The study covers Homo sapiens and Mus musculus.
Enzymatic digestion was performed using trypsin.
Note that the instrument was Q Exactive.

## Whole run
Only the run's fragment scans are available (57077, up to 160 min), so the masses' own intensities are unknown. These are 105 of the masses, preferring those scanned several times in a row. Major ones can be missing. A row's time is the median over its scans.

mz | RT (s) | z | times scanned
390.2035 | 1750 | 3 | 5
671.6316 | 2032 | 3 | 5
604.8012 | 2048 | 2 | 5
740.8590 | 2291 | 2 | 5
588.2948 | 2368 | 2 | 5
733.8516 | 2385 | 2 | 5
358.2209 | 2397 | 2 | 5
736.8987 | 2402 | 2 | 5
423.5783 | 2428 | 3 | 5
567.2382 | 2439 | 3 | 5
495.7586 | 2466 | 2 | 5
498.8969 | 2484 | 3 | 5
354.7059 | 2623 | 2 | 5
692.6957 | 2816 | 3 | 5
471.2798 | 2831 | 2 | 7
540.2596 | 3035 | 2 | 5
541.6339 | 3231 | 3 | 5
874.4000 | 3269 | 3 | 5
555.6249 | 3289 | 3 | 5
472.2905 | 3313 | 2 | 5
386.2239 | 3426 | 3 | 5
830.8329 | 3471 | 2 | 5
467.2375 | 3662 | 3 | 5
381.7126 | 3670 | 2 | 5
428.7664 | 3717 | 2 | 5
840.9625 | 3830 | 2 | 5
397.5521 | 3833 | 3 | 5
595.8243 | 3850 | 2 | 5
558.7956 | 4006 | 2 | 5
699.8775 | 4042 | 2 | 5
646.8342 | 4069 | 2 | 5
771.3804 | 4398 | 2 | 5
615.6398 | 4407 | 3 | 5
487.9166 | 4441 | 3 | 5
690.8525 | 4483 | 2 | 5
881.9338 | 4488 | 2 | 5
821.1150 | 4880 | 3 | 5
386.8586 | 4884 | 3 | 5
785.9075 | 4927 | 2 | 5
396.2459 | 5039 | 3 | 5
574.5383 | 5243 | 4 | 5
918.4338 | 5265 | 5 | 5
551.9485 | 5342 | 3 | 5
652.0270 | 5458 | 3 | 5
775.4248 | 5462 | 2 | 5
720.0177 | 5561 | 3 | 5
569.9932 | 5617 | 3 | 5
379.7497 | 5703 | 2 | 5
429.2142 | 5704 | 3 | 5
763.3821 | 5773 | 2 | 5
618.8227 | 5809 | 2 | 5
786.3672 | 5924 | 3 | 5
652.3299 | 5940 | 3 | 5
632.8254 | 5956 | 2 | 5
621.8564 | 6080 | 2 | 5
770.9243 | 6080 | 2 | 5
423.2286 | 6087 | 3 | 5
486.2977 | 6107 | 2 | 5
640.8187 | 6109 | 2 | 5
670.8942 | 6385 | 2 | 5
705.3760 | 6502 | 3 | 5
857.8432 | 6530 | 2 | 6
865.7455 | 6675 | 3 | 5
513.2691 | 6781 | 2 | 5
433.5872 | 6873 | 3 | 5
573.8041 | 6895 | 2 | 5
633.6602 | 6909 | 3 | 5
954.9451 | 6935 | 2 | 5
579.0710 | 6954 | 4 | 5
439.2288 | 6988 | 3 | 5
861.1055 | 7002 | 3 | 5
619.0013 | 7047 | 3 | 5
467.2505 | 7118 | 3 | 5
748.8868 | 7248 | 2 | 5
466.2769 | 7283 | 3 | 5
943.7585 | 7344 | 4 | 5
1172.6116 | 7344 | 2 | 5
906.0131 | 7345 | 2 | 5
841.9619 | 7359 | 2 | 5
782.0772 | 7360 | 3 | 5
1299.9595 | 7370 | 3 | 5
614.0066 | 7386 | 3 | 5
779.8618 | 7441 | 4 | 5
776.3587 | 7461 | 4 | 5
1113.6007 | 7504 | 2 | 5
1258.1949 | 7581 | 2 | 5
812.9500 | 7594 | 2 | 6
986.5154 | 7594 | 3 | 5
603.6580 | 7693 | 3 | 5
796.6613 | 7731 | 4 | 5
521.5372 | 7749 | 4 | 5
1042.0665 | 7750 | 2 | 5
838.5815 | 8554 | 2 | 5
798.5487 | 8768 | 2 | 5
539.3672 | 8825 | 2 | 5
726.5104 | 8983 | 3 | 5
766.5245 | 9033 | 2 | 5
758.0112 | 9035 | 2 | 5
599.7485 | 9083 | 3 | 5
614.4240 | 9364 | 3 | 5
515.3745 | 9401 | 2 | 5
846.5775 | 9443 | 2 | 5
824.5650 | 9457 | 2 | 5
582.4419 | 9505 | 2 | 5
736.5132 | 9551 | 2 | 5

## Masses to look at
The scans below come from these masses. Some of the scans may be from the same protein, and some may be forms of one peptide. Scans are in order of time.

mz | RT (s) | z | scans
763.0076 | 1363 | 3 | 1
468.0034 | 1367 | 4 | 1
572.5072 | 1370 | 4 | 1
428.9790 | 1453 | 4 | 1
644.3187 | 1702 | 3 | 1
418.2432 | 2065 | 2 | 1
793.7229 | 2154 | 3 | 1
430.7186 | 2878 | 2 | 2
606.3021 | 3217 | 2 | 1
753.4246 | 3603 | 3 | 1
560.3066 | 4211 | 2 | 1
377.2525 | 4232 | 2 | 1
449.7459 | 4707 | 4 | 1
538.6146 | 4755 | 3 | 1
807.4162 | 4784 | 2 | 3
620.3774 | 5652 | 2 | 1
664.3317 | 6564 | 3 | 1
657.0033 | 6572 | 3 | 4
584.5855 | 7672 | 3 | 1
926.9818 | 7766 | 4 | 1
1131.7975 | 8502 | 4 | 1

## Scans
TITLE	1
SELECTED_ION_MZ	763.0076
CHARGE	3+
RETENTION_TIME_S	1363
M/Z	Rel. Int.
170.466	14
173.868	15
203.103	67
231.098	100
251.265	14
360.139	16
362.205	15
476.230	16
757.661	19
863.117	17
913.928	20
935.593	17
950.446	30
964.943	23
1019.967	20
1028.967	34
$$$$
Assigned peaks: y3 +NTK at 362.205, y8 at 950.446, y16++ at 913.928, y18++ +ET at 1028.967, b2 +TE at 231.098, b3 +E at 360.139, y18-H2O++ at 1019.967, a2 at 203.103
Leading candidate: TEETSKETSESQDSEKENTK
Probability correct: 0.90
From: Small ribosomal subunit protein mS31 (MRPS31, Q92665)

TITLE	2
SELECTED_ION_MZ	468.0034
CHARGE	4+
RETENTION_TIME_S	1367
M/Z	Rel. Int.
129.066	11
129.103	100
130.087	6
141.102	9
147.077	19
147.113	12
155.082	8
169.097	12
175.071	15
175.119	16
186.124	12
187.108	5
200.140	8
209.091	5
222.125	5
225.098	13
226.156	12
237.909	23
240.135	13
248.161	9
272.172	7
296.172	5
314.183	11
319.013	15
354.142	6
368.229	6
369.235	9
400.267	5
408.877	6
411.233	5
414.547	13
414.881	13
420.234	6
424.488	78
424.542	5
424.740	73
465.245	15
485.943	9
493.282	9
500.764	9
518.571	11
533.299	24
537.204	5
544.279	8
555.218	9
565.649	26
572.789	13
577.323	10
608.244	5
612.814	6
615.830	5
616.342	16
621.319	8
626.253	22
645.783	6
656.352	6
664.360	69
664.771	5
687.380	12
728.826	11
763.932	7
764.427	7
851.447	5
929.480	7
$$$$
Assigned peaks: y1 +R at 175.119, y9++ at 493.282, y12++ +GST at 615.830, y13++ +P at 664.360, y14+++ +K at 485.943, y15++ +A at 763.932, y16+++ +A at 533.299, y17+++ +P at 565.649, y17++++ at 424.488, b2 +SS at 175.071, b13++ at 612.814, y6-H2O++ at 314.183, a2 at 147.077, internal-PAA at 240.135, internal-PAAK at 368.229, y17++++ 13C at 424.740, y15++ 13C at 764.427
Leading candidate: SSPAAKPGSTPSRPSSAKR
Probability correct: 0.99
From: Microtubule-associated protein RP/EB family member 2 (MAPRE2, Q15555)
Looks chimeric with: SHESNAPGSAGGQASEKPR (4+), giving b2 at 225.098, y2 at 272.172, b3 at 354.142, y3 at 400.267, b5 at 555.218, y5 at 616.342, b6 at 626.253, y6 at 687.380, y9 at 929.480

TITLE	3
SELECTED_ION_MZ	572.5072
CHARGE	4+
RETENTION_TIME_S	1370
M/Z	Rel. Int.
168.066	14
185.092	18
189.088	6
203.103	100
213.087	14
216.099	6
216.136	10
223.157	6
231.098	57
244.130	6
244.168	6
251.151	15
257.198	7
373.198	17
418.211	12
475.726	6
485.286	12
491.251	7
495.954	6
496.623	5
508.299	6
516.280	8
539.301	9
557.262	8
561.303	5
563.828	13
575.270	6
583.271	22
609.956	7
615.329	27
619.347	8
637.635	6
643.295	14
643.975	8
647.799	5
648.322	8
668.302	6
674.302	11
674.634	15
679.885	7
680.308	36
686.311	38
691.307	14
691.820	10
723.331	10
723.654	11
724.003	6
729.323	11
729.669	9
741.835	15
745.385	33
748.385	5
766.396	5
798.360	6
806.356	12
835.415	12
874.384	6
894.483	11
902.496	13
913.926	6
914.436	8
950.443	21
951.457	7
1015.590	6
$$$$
Same neutral mass as scan 1, in a different charge state and at about the same time. Shared peaks include scan 1's b2, y8 and y16++.
Assigned peaks: y4 at 491.251, y5 +K at 619.347, y6 +E at 748.385, y7 +S at 835.415, y7++ at 418.211, y8 +D at 950.443, y8++ at 475.726, y10++ +SQ at 583.271, y11++ +E at 647.799, y12++ +S at 691.307, y13++ +T at 741.835, y14++ +E at 806.356, y16++ +SK at 913.926, y17+++ +T at 643.295, y18+++ +E at 686.311, y19+++ +E at 729.323, b2 +TE at 231.098, b2-H2O at 213.087, a2 at 203.103, internal-TS at 189.088, internal-SQ at 216.099, internal-SK at 216.136, y16++ 13C at 914.436
Leading candidate: TEETSKETSESQDSEKENTK
Probability correct: 0.99
From: Small ribosomal subunit protein mS31 (MRPS31, Q92665)

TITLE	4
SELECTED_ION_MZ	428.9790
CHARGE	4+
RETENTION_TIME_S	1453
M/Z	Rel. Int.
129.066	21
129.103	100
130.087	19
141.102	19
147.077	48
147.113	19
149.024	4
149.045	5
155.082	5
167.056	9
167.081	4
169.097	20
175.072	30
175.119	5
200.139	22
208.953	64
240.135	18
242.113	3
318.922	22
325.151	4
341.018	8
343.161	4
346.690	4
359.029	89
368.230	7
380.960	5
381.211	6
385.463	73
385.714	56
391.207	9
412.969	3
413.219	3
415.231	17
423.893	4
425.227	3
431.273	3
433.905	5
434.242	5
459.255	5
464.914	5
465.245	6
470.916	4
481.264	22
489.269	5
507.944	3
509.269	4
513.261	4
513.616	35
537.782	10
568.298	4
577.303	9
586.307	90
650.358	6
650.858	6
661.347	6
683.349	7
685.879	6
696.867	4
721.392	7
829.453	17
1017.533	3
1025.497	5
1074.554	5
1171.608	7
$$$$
Relative to scan 2, this peptide measures about 156.10 Da lighter. The peaks in common include scan 2's b2. Moved by the same mass, divided by the ion's charge: that scan's y9++ to 415.231 (y8++ here), y12++ to 537.782 (y11++ here), y13++ to 586.307 (y12++ here), y14+++ to 433.905 (y13+++ here), y15++ to 685.879 (y14++ here).
Assigned peaks: y1 +K at 147.113, y5 at 489.269, y8 +PSR at 829.453, y8++ at 415.231, y10 +ST at 1017.533, y10++ at 509.269, y11 +G at 1074.554, y11++ at 537.782, y12 +P at 1171.608, y12++ at 586.307, y12+++ at 391.207, y13++ +K at 650.358, y13+++ at 433.905, y14++ +A at 685.879, y15++ +A at 721.392, y15+++ at 481.264, y16+++ +P at 513.616, y16++++ at 385.463, b2 +SS at 175.072, b4 +PA at 343.161, b14++ at 661.347, y1-H2O at 129.103, y1-NH3 at 130.087, y2-H2O at 200.139, y12-H2O++ at 577.303, b4-H2O at 325.151, a2 at 147.077, internal-PAA at 240.135, internal-PGS at 242.113, internal-PAAK at 368.230, y16++++ 13C at 385.714, y13+++ 13C at 434.242, y13++ 13C at 650.858
Leading candidate: SSPAAKPGSTPSRPSSAK
Probability correct: 0.99
From: Microtubule-associated protein RP/EB family member 2 (MAPRE2, Q15555)

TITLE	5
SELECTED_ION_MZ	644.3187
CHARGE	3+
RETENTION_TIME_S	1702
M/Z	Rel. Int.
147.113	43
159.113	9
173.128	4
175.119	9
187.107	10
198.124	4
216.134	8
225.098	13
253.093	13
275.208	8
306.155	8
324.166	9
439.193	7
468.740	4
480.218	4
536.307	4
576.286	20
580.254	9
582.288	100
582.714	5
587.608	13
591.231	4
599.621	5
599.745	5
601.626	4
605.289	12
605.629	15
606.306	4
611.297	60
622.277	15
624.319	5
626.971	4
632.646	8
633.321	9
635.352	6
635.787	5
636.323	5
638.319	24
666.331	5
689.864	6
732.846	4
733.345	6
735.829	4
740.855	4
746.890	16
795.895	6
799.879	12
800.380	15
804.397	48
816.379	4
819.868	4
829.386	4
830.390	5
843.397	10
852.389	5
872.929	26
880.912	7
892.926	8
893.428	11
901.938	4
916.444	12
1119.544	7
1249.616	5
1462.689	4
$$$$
Assigned peaks: y1 +K at 147.113, y2 +K at 275.208, y5 +SSS at 536.307, y8++ +RDE at 468.740, y11++ +TVE at 633.321, y12++ +L at 689.864, y13++ +N at 746.890, y14++ +D at 804.397, y15++ +H at 872.929, y15+++ at 582.288, y16++ +S at 916.444, y16+++ at 611.297, b2 +VS at 187.107, b3 +H at 324.166, b4 +D at 439.193, b6 +NL at 666.331, b10++ at 576.286, b16++ at 892.926, y4-H2O++ at 216.134, y11-H2O++ at 624.319, y14-NH3++ at 795.895, b3-H2O at 306.155, b13-H2O++ at 732.846, b15-H2O++ at 819.868, a2 at 159.113, parent-H2O+++ at 638.319, internal-SH at 225.098, internal-HD at 253.093, internal-HDNL at 480.218, b13-H2O++ 13C at 733.345, b16++ 13C at 893.428
Leading candidate: VSHDNLTVERDESSSKK
Probability correct: 0.99
From: E3 ubiquitin-protein ligase Midline-1 (MID1, O15344)

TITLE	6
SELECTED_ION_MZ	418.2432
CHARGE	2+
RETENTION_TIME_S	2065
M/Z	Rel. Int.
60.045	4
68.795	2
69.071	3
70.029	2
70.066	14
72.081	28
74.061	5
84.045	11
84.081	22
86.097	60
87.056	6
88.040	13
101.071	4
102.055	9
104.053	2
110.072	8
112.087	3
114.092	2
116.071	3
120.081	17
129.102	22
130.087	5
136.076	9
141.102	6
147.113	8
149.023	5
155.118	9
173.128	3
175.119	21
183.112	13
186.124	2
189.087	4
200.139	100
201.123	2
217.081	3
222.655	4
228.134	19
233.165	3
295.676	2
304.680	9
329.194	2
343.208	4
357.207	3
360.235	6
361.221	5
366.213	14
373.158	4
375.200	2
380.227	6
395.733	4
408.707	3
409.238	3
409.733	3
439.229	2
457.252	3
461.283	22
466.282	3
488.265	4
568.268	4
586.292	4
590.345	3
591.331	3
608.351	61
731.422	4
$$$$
Assigned peaks: y1 +R at 175.119, y3 +GK at 360.235, y4 +T at 461.283, y5 +F at 608.351, y5++ at 304.680, y6++ +I at 361.221, b2 +NI at 228.134, b3 +F at 375.200, y3-NH3 at 343.208, y5-H2O at 590.345, y5-NH3 at 591.331, y5-H2O++ at 295.676, a1 at 87.056, a2 at 200.139, parent-H2O++ at 409.238, parent-NH3++ at 409.733, internal-GK at 186.124, T immonium at 74.061, K-NH3 immonium at 84.081, L/I immonium at 86.097, R-NH3 immonium at 112.087, F immonium at 120.081
Leading candidate: NIFTGKR
Probability correct: 0.98
From: Small ribosomal subunit protein mS31 (MRPS31, Q92665)

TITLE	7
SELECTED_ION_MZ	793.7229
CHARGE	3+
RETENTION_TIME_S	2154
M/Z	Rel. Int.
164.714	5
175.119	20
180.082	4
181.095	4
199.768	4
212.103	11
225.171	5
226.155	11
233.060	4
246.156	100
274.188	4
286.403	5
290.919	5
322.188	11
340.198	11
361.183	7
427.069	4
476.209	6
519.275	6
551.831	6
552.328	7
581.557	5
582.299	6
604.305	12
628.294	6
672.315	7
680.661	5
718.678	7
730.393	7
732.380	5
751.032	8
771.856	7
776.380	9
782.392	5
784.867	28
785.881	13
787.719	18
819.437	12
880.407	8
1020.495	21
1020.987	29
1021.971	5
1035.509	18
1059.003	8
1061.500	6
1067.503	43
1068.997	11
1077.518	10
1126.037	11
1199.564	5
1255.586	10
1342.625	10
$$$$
Assigned peaks: y1 +R at 175.119, y2 +A at 246.156, y3 +D at 361.183, y3++ at 181.095, y4 +D at 476.209, y5 +K at 604.305, y7 +SK at 819.437, y9 +SE at 1035.509, y11 +GY at 1255.586, y11++ at 628.294, y12 +S at 1342.625, y19++ at 1020.495, y19+++ at 680.661, y20++ +N at 1077.518, y20+++ at 718.678, y21++ +P at 1126.037, b2 +KP at 226.155, b3 +N at 340.198, b10++ at 519.275, b20++ at 1067.503, y20-NH3++ at 1068.997, b3-H2O at 322.188, b12-H2O++ at 582.299, b15-H2O++ at 771.856, b20-NH3++ at 1059.003, parent-H2O+++ at 787.719, internal-PN at 212.103
Leading candidate: KPNPLANSNTSGYSESKKDDAR
Probability correct: 0.99
From: E3 ubiquitin-protein ligase TRIP12 (TRIP12, Q14669)

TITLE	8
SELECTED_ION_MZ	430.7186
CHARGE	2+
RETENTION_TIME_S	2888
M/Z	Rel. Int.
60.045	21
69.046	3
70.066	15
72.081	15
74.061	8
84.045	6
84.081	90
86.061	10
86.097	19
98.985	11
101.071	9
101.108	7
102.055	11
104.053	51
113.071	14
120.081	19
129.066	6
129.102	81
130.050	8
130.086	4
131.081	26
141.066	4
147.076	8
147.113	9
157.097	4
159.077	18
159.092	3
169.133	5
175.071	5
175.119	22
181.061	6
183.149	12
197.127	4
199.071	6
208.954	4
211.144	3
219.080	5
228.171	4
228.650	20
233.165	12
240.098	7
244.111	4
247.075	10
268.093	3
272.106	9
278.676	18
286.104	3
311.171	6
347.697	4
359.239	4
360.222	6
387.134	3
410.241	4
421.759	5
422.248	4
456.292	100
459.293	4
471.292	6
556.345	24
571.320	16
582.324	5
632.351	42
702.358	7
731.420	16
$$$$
Assigned peaks: y1 +R at 175.119, y3 +AL at 359.239, y4 +P at 456.292, y4++ at 228.650, y5 +D at 571.320, y6 +M at 702.358, b2 +GT at 159.077, b2-H2O at 141.066, b3-H2O at 272.106, b4-H2O at 387.134, a2 at 131.081, P immonium at 70.066, T immonium at 74.061, L/I immonium at 86.097, M immonium at 104.053
Leading candidate: GTMDPALR
Probability correct: 0.99
From: Importin-7 (IPO7, O95373)

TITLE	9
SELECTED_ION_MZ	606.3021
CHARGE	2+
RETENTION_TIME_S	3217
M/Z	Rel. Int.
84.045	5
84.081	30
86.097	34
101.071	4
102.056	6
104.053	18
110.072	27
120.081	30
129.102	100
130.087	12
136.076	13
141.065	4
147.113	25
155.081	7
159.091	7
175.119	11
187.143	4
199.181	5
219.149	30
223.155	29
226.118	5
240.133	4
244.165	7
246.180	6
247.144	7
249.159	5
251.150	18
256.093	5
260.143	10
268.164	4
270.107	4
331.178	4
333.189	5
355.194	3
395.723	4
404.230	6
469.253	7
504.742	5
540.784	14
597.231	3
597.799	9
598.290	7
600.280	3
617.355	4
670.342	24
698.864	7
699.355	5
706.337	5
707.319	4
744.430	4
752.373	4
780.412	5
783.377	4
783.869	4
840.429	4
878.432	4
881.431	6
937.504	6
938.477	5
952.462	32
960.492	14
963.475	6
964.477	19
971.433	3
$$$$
Assigned peaks: y1 +K at 147.113, y2 +V at 246.180, y6 at 752.373, y7 +E at 881.431, y8 +A at 952.462, y9++ +K at 540.784, b2 +MK at 260.143, b3 +A at 331.178, y1-H2O at 129.102, y1-NH3 at 130.087, parent-NH3++ at 597.799, E-H2O immonium at 84.045, K-NH3 immonium at 84.081, E immonium at 102.056, M immonium at 104.053, Y immonium at 136.076
Leading candidate: MKAEDYEVVK
Probability correct: 0.99
From: Rho-associated protein kinase 1 (ROCK1, Q13464)

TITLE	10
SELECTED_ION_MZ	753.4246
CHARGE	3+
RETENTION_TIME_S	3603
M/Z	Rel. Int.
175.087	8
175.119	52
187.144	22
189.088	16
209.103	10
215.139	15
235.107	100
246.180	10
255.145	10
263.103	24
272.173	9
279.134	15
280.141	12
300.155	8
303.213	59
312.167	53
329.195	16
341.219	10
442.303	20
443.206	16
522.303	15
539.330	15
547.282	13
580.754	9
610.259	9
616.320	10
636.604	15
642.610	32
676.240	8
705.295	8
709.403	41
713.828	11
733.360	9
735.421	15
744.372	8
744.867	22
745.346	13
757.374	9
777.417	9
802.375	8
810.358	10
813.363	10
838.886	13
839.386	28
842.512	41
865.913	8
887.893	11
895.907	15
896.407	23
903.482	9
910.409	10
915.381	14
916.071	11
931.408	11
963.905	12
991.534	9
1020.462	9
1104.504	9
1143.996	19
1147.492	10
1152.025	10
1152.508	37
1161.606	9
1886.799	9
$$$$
Assigned peaks: none
Leading candidate: not identified

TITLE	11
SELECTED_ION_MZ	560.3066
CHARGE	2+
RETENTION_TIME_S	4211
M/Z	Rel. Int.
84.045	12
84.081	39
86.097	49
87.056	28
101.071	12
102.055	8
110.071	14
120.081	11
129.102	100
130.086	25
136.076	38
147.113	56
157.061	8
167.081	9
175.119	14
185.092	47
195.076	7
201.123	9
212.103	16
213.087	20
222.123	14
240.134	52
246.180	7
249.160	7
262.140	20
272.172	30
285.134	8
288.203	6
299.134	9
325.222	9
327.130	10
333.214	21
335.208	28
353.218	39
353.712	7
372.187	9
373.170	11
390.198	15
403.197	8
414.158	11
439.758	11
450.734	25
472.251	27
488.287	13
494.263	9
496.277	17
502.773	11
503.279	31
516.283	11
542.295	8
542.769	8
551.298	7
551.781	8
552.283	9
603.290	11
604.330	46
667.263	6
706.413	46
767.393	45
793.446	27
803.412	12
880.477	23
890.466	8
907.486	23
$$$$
Assigned peaks: y1 +K at 147.113, y2 +D at 262.140, y3 +Q at 390.198, y4 +L at 503.279, y5 +T at 604.330, y6 +Y at 767.393, y7 +L at 880.477, b2 +(pyro)-QK at 240.134, b3 +L at 353.218, b4 +Y at 516.283, y1-H2O at 129.102, y1-NH3 at 130.086, y3-H2O at 372.187, y3-NH3 at 373.170, y8-NH3++ at 496.277, b2-H2O at 222.123, b3-H2O at 335.208, a1 at 84.045, a3 at 325.222, a4 at 488.287, parent-H2O++ at 551.298, K-NH3 immonium at 84.081, L/I immonium at 86.097, Q immonium at 101.071, Y immonium at 136.076
Leading candidate: (pyro)-QKLYTLQDK
Probability correct: 0.99
From: Fatty acid synthase (FASN, P49327)
Looks chimeric with: DPNSPLYSVK (2+), giving b2 at 213.087, y2 at 246.180, b3 at 327.130, y3 at 333.214, b4 at 414.158, y6 at 706.413, y7 at 793.446, y8 at 907.486

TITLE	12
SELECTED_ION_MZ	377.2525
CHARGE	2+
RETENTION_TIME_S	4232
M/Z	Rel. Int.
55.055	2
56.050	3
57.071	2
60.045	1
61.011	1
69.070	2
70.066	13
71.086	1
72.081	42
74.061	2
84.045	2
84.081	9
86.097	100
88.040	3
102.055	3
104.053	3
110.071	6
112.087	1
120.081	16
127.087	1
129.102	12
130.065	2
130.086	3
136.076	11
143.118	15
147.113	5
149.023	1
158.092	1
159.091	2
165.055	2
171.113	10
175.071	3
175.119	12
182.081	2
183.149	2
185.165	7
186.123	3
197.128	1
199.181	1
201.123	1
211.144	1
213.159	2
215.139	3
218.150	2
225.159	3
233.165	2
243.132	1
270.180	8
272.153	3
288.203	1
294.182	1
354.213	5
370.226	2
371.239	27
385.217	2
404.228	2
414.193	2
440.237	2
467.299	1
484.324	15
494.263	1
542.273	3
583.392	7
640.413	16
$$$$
Assigned peaks: y1 +R at 175.119, y3 +PV at 371.239, y4 +L at 484.324, y5 +V at 583.392, y6 +G at 640.413, b2 +LG at 171.113, b3 +V at 270.180, y1-NH3 at 158.092, y3-NH3 at 354.213, y4-NH3 at 467.299, a2 at 143.118, internal-LP-CO at 183.149, internal-VL-CO at 185.165, internal-PV at 197.128, internal-LP at 211.144, internal-VL at 213.159, P immonium at 70.066, V immonium at 72.081, L/I immonium at 86.097, R-NH3 immonium at 112.087
Leading candidate: LGVLPVR
Probability correct: 0.98
From: Rho guanine nucleotide exchange factor 10 (ARHGEF10, O15013)

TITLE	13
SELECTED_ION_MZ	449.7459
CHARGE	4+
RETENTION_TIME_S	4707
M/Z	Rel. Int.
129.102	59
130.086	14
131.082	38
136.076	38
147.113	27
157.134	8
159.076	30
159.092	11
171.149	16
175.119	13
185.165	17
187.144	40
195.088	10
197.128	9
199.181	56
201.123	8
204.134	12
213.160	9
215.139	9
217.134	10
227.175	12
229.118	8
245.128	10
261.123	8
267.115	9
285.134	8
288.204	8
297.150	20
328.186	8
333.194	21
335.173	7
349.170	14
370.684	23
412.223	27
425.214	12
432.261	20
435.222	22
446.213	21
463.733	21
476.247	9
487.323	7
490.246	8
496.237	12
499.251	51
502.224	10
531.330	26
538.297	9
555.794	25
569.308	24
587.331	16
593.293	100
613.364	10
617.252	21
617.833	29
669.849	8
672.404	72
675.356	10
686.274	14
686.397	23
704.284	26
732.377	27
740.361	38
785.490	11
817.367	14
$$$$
Assigned peaks: y1 +R at 175.119, y3 +YS at 425.214, y4 +L at 538.297, y5 +H at 675.356, y6 +G at 732.377, y7++ +H at 435.222, y8++ +G at 463.733, y9++ +A at 499.251, y10++ +L at 555.794, y12++ +EV at 669.849, b6 at 686.397, y9-H2O++ at 490.246, b5-H2O at 569.308, internal-VVE at 328.186, Y immonium at 136.076
Leading candidate: MKVVEVLAGHGHLYSR
Probability correct: 0.99
From: Fatty acid synthase (FASN, P49327)

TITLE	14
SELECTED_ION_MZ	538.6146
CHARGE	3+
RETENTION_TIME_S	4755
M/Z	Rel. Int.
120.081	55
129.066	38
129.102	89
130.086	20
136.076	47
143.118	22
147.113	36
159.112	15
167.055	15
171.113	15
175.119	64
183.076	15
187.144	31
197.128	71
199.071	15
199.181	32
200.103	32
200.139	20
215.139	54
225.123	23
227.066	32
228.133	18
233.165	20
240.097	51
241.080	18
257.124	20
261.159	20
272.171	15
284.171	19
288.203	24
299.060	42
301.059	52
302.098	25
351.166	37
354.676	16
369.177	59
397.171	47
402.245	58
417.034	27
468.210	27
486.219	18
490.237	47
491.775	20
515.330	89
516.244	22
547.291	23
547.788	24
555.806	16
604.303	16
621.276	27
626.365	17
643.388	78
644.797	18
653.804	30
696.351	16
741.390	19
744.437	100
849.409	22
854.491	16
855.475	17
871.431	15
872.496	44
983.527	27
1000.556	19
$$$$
Assigned peaks: y1 +R at 175.119, y2 +L at 288.203, y3 +N at 402.245, y4 +L at 515.330, y5 +Q at 643.388, y6 +T at 744.437, y7 +Q at 872.496, y8 +Q at 1000.556, b3 +EDG at 302.098, b5 +LA at 486.219, y5-NH3 at 626.365, y7-H2O at 854.491, y7-NH3 at 855.475, y8-NH3 at 983.527, y8-H2O++ at 491.775, y9-H2O++ at 555.806, b2-H2O at 227.066, b4-H2O at 397.171, b5-H2O at 468.210
Leading candidate: EDGLAQQQTQLNLR
Probability correct: 0.99
From: Fatty acid synthase (FASN, P49327)

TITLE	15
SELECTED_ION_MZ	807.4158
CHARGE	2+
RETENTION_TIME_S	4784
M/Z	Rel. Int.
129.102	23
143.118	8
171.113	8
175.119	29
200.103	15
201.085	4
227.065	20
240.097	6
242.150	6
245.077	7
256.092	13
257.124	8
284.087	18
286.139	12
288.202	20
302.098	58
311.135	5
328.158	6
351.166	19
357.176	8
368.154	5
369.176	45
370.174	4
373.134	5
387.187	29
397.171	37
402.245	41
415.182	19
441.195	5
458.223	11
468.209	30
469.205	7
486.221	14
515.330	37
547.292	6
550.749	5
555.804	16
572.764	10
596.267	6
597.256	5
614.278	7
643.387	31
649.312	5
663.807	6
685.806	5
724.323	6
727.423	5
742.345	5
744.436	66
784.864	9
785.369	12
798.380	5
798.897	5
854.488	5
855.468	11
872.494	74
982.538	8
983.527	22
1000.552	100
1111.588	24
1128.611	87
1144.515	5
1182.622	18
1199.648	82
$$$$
Same neutral mass as scan 14, in a different charge state and at about the same time. Shared peaks include that scan's y1, y2, y3, y4, y5, y6, y7 and y8.
Assigned peaks: y1 +R at 175.119, y2 +L at 288.202, y3 +N at 402.245, y4 +L at 515.330, y5 +Q at 643.387, y6 +T at 744.436, y7 +Q at 872.494, y8 +Q at 1000.552, y9 +Q at 1128.611, y10 +A at 1199.648, b2 +ED at 245.077, b3 +G at 302.098, b4 +L at 415.182, b5 +A at 486.221, b6 +Q at 614.278, y7-H2O at 854.488, y7-NH3 at 855.468, y8-H2O at 982.538, y8-NH3 at 983.527, y9-NH3 at 1111.588, y9-H2O++ at 555.804, y10-NH3 at 1182.622, b2-H2O at 227.065, b3-H2O at 284.087, b4-H2O at 397.171, b5-H2O at 468.209, b6-H2O at 596.267, b6-NH3 at 597.256, b7-H2O at 724.323, a4 at 387.187, a5 at 458.223, parent-NH3++ at 798.897, internal-GL-CO at 143.118, internal-GL at 171.113, internal-AQ at 200.103, internal-QL at 242.150, internal-QQ at 257.124, internal-DGL at 286.139, internal-DGLA at 357.176
Leading candidate: EDGLAQQQTQLNLR
Probability correct: 0.99
From: Fatty acid synthase (FASN, P49327)

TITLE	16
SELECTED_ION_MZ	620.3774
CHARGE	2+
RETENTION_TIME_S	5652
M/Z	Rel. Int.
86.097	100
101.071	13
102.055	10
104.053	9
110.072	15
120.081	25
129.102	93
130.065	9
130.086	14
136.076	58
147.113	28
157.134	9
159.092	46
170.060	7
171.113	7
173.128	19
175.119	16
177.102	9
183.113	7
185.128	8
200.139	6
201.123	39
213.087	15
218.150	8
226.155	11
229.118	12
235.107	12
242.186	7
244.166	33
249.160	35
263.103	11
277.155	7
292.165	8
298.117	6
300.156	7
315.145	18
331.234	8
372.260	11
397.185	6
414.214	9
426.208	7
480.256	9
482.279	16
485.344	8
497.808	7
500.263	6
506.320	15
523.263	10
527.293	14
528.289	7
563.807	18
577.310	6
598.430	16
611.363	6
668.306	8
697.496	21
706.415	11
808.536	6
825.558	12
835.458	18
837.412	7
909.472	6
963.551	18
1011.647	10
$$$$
Assigned peaks: y1 +K at 147.113, y2 +P at 244.166, y3 +K at 372.260, y4 +L at 485.344, y5 +I at 598.430, y6 +V at 697.496, y7 +Q at 825.558, y8++ +W at 506.320, b2 +EV at 229.118, y1-H2O at 129.102, y1-NH3 at 130.086, y2-H2O at 226.155, y7-NH3 at 808.536, y8-NH3++ at 497.808, b3-H2O at 397.185, a1 at 102.055, a2 at 201.123, internal-VWQ at 414.214, L/I immonium at 86.097, Q immonium at 101.071, W immonium at 159.092
Leading candidate: EVWQVILKPK
Probability correct: 0.99
From: Insulin receptor substrate 1 (IRS1, P35568)
Looks chimeric with: LYKEFIDLAK (2+), giving y2 at 218.150, b2 at 277.155, y3 at 331.234, y6 at 706.415, y7 at 835.458, b7 at 909.472, y8 at 963.551

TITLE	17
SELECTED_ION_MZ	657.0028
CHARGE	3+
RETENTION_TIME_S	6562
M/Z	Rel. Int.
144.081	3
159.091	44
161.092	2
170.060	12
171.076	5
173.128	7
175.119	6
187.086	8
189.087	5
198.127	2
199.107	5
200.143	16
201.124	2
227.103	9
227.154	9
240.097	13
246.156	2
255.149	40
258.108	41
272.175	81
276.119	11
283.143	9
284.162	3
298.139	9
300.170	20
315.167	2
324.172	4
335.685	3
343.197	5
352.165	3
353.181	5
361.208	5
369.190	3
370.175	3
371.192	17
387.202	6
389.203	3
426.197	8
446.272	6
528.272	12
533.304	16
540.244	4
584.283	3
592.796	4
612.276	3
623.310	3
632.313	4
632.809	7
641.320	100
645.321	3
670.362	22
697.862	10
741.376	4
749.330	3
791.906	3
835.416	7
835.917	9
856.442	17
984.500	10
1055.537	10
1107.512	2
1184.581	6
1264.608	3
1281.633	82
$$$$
Assigned peaks: y1 +R at 175.119, y2 +A at 246.156, y4 +SL at 446.272, y5 +S at 533.304, y6 +H at 670.362, y6++ at 335.685, y7 +W at 856.442, y8 +Q at 984.500, y9 +A at 1055.537, y9++ at 528.272, y10 +E at 1184.581, y10++ at 592.796, y11 +P at 1281.633, y11++ at 641.320, y12++ +I at 697.862, y13++ +S at 741.376, y14++ +T at 791.906, y15++ +S at 835.416, b2 +WL at 300.170, b3 +S at 387.202, y10-NH3++ at 584.283, y11-NH3 at 1264.608, y11-H2O++ at 632.313, y11-NH3++ at 632.809, b3-H2O at 369.190, a2 at 272.175, internal-ST-CO at 161.092, internal-ST-H2O at 171.076, internal-LS-CO at 173.128, internal-ST at 189.087, internal-PE-CO at 199.107, internal-LS at 201.124, internal-PE at 227.103, internal-STS-H2O at 258.108, internal-STS at 276.119, internal-PEA at 298.139, internal-LSTS at 389.203, internal-PEAQ at 426.197, internal-PEAQW at 612.276, W immonium at 159.091, y15++ 13C at 835.917
Leading candidate: WLSTSIPEAQWHSSLAR
Probability correct: 0.99
From: Fatty acid synthase (FASN, P49327)

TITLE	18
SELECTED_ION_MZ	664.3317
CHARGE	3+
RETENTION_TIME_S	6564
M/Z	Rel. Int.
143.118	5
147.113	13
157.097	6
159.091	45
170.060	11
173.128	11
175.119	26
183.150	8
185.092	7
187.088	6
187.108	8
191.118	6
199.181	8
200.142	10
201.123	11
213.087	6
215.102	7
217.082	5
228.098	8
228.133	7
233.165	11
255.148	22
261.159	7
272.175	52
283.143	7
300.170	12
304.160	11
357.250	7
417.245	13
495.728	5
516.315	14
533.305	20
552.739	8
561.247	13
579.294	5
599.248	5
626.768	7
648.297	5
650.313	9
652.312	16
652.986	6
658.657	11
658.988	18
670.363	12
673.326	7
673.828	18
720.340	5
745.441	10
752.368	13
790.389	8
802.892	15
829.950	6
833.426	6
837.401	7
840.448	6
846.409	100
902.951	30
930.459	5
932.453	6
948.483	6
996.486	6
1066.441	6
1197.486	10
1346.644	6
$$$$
Compared with scan 17, this peptide measures about 21.99 Da heavier. Recurring here: scan 17's b2, y1, y5 and y6. Shifted by that mass, divided by the ion's charge: that scan's y11++ to 652.312, y13++ to 752.368, y14++ to 802.892, y15++ to 846.409.
Assigned peaks: y1 +R at 175.119, y5 at 533.305, y6 +H at 670.363, y11++ at 652.312, y13++ +SI at 752.368, y14++ +T at 802.892, y15++ +S at 846.409, y16++ +L at 902.951, b2 +WL at 300.170, y15-H2O++ at 837.401, a2 at 272.175, parent-NH3+++ at 658.657, internal-LS-CO at 173.128, internal-LS at 201.123, W immonium at 159.091, parent-NH3+++ 13C at 658.988
Leading candidate: WLSTSIPEAQWHSSLAR + a sodium ion in place of a proton (+21.982 Da) (site open)
Probability correct: 0.90
From: Fatty acid synthase (FASN, P49327)

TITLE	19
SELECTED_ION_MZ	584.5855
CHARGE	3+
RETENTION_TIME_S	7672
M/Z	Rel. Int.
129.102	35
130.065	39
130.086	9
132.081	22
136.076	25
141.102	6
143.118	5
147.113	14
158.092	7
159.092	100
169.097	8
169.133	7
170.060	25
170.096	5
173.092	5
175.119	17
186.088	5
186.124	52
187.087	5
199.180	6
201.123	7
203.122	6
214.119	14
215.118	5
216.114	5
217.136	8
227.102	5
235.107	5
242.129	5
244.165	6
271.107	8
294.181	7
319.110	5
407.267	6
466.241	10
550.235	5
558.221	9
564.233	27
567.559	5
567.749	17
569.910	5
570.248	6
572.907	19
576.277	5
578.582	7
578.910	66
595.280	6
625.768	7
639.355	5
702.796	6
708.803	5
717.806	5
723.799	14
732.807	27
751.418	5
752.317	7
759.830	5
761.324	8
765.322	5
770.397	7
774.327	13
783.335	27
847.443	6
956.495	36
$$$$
Assigned peaks: y1 +R at 175.119, y4 +FSG at 466.241, y5 +E at 595.280, y7 +GM at 783.335, y13++ at 732.807, y1-NH3 at 158.092, y7-H2O at 765.322, y13-H2O++ at 723.799, y14-H2O++ at 774.327, parent-H2O+++ at 578.582, parent-NH3+++ at 578.910, W immonium at 159.092
Leading candidate: WTSQDSLLGMEFSGR and a calcium ion in place of two protons (+37.947 Da), position not fixed by the fragments
Probability correct: 0.40
From: Fatty acid synthase (FASN, P49327), if the peptide is right

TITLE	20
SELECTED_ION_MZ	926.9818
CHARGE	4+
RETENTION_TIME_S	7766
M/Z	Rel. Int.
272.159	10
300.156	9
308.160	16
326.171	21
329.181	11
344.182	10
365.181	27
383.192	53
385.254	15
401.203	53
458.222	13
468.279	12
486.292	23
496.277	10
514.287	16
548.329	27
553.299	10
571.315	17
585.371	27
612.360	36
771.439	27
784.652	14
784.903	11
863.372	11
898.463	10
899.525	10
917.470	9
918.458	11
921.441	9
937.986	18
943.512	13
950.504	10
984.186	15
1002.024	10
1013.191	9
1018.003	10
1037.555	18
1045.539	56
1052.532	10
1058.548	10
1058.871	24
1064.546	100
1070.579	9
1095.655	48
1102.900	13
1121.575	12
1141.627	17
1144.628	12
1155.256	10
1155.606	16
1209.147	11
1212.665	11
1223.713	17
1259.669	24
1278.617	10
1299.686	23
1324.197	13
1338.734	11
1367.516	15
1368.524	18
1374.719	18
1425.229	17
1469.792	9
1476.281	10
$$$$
Assigned peaks: y3 +PIR at 385.254, y5 +SI at 585.371, y7 +GE at 771.439, y8 +K at 899.525, y10 +PV at 1095.655, y10++ at 548.329, y12 +GA at 1223.713, y12++ at 612.360, y13 +D at 1338.734, y14 +M at 1469.792, y17++ +YEI at 937.986, y18++ +K at 1002.024, y19++ +A at 1037.555, y21++ +TI at 1144.628, y22++ +E at 1209.147, y23++ +T at 1259.669, y24++ +E at 1324.197, y25++ +T at 1374.719, y26++ +T at 1425.229, y26+++ at 950.504, y27+++ +T at 984.186, y28+++ +S at 1013.191, y29+++ +P at 1045.539, y30+++ +G at 1064.546, b3 +EIT at 344.182, b4 +G at 401.203, b5 +I at 514.287, b6 +G at 571.315, b11 at 1058.548, b3-H2O at 326.171, b4-H2O at 383.192, b5-H2O at 496.277, b6-H2O at 553.299, a5 at 486.292, internal-ITG at 272.159, internal-TGIG at 329.181
Leading candidate: EITGIGPSTTTETETIAKYEIMDGAPVKGESIPIR
Probability correct: 0.99
From: Vacuolar protein sorting-associated protein 26A (VPS26A, O75436)

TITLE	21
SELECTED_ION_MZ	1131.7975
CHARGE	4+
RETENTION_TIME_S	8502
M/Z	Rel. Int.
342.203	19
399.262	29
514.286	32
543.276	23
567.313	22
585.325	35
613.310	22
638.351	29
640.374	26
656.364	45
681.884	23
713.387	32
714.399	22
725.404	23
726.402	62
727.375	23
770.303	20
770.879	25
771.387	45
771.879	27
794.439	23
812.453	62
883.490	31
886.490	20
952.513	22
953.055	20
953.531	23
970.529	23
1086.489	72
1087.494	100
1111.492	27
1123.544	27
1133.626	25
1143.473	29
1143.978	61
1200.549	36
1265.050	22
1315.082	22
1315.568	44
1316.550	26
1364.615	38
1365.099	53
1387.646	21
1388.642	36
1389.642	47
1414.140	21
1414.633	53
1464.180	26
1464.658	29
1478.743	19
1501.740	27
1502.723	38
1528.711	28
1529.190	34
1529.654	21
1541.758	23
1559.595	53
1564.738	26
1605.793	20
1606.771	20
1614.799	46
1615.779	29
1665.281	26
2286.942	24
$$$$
Assigned peaks: none
Leading candidate: unassigned

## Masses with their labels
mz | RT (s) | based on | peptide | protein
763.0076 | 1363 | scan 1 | TEETSKETSESQDSEKENTK | MRPS31
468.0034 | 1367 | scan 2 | SSPAAKPGSTPSRPSSAKR | MAPRE2
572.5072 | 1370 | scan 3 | TEETSKETSESQDSEKENTK | MRPS31
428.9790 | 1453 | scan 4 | SSPAAKPGSTPSRPSSAK | MAPRE2
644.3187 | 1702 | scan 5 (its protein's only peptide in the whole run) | VSHDNLTVERDESSSKK | MID1 (rests on one peptide)
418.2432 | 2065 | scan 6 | NIFTGKR | MRPS31
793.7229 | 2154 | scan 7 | KPNPLANSNTSGYSESKKDDAR | TRIP12
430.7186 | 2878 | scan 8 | GTMDPALR | IPO7
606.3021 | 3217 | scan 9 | MKAEDYEVVK | ROCK1
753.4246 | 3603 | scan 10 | unknown | -
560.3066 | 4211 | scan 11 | (pyro)-QKLYTLQDK | FASN
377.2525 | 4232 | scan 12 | LGVLPVR | ARHGEF10
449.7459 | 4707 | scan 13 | MKVVEVLAGHGHLYSR | FASN
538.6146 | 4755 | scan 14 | EDGLAQQQTQLNLR | FASN
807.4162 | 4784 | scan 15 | EDGLAQQQTQLNLR | FASN
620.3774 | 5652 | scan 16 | EVWQVILKPK | IRS1
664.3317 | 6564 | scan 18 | WLSTSIPEAQWHSSLAR plus a sodium ion in place of a proton (+21.982 Da), site not determined | FASN
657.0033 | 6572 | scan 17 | WLSTSIPEAQWHSSLAR | FASN
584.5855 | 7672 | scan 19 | WTSQDSLLGMEFSGR with a calcium ion in place of two protons (+37.947 Da); the site is not settled (only a guess) | FASN, if the peptide is right
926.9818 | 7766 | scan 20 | EITGIGPSTTTETETIAKYEIMDGAPVKGESIPIR | VPS26A
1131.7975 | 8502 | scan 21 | unknown | -

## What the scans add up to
- Scans 1, 3 and 6: 2 peptides of Small ribosomal subunit protein mS31 (MRPS31, Q92665). These scans cover residues 77-96 and 249-255 of its 395 residues.
- Scans 2 and 4: 2 peptides of Microtubule-associated protein RP/EB family member 2 (MAPRE2, Q15555). These scans cover residues 208-226 of its 327 residues.
- Scans 11, 13, 14, 15, 17 and 18: 4 peptides of Fatty acid synthase (FASN, P49327). These scans cover residues 712-728, 1064-1072, 1240-1255 and 2207-2220 of its 2511 residues. Scan 19 may belong here too.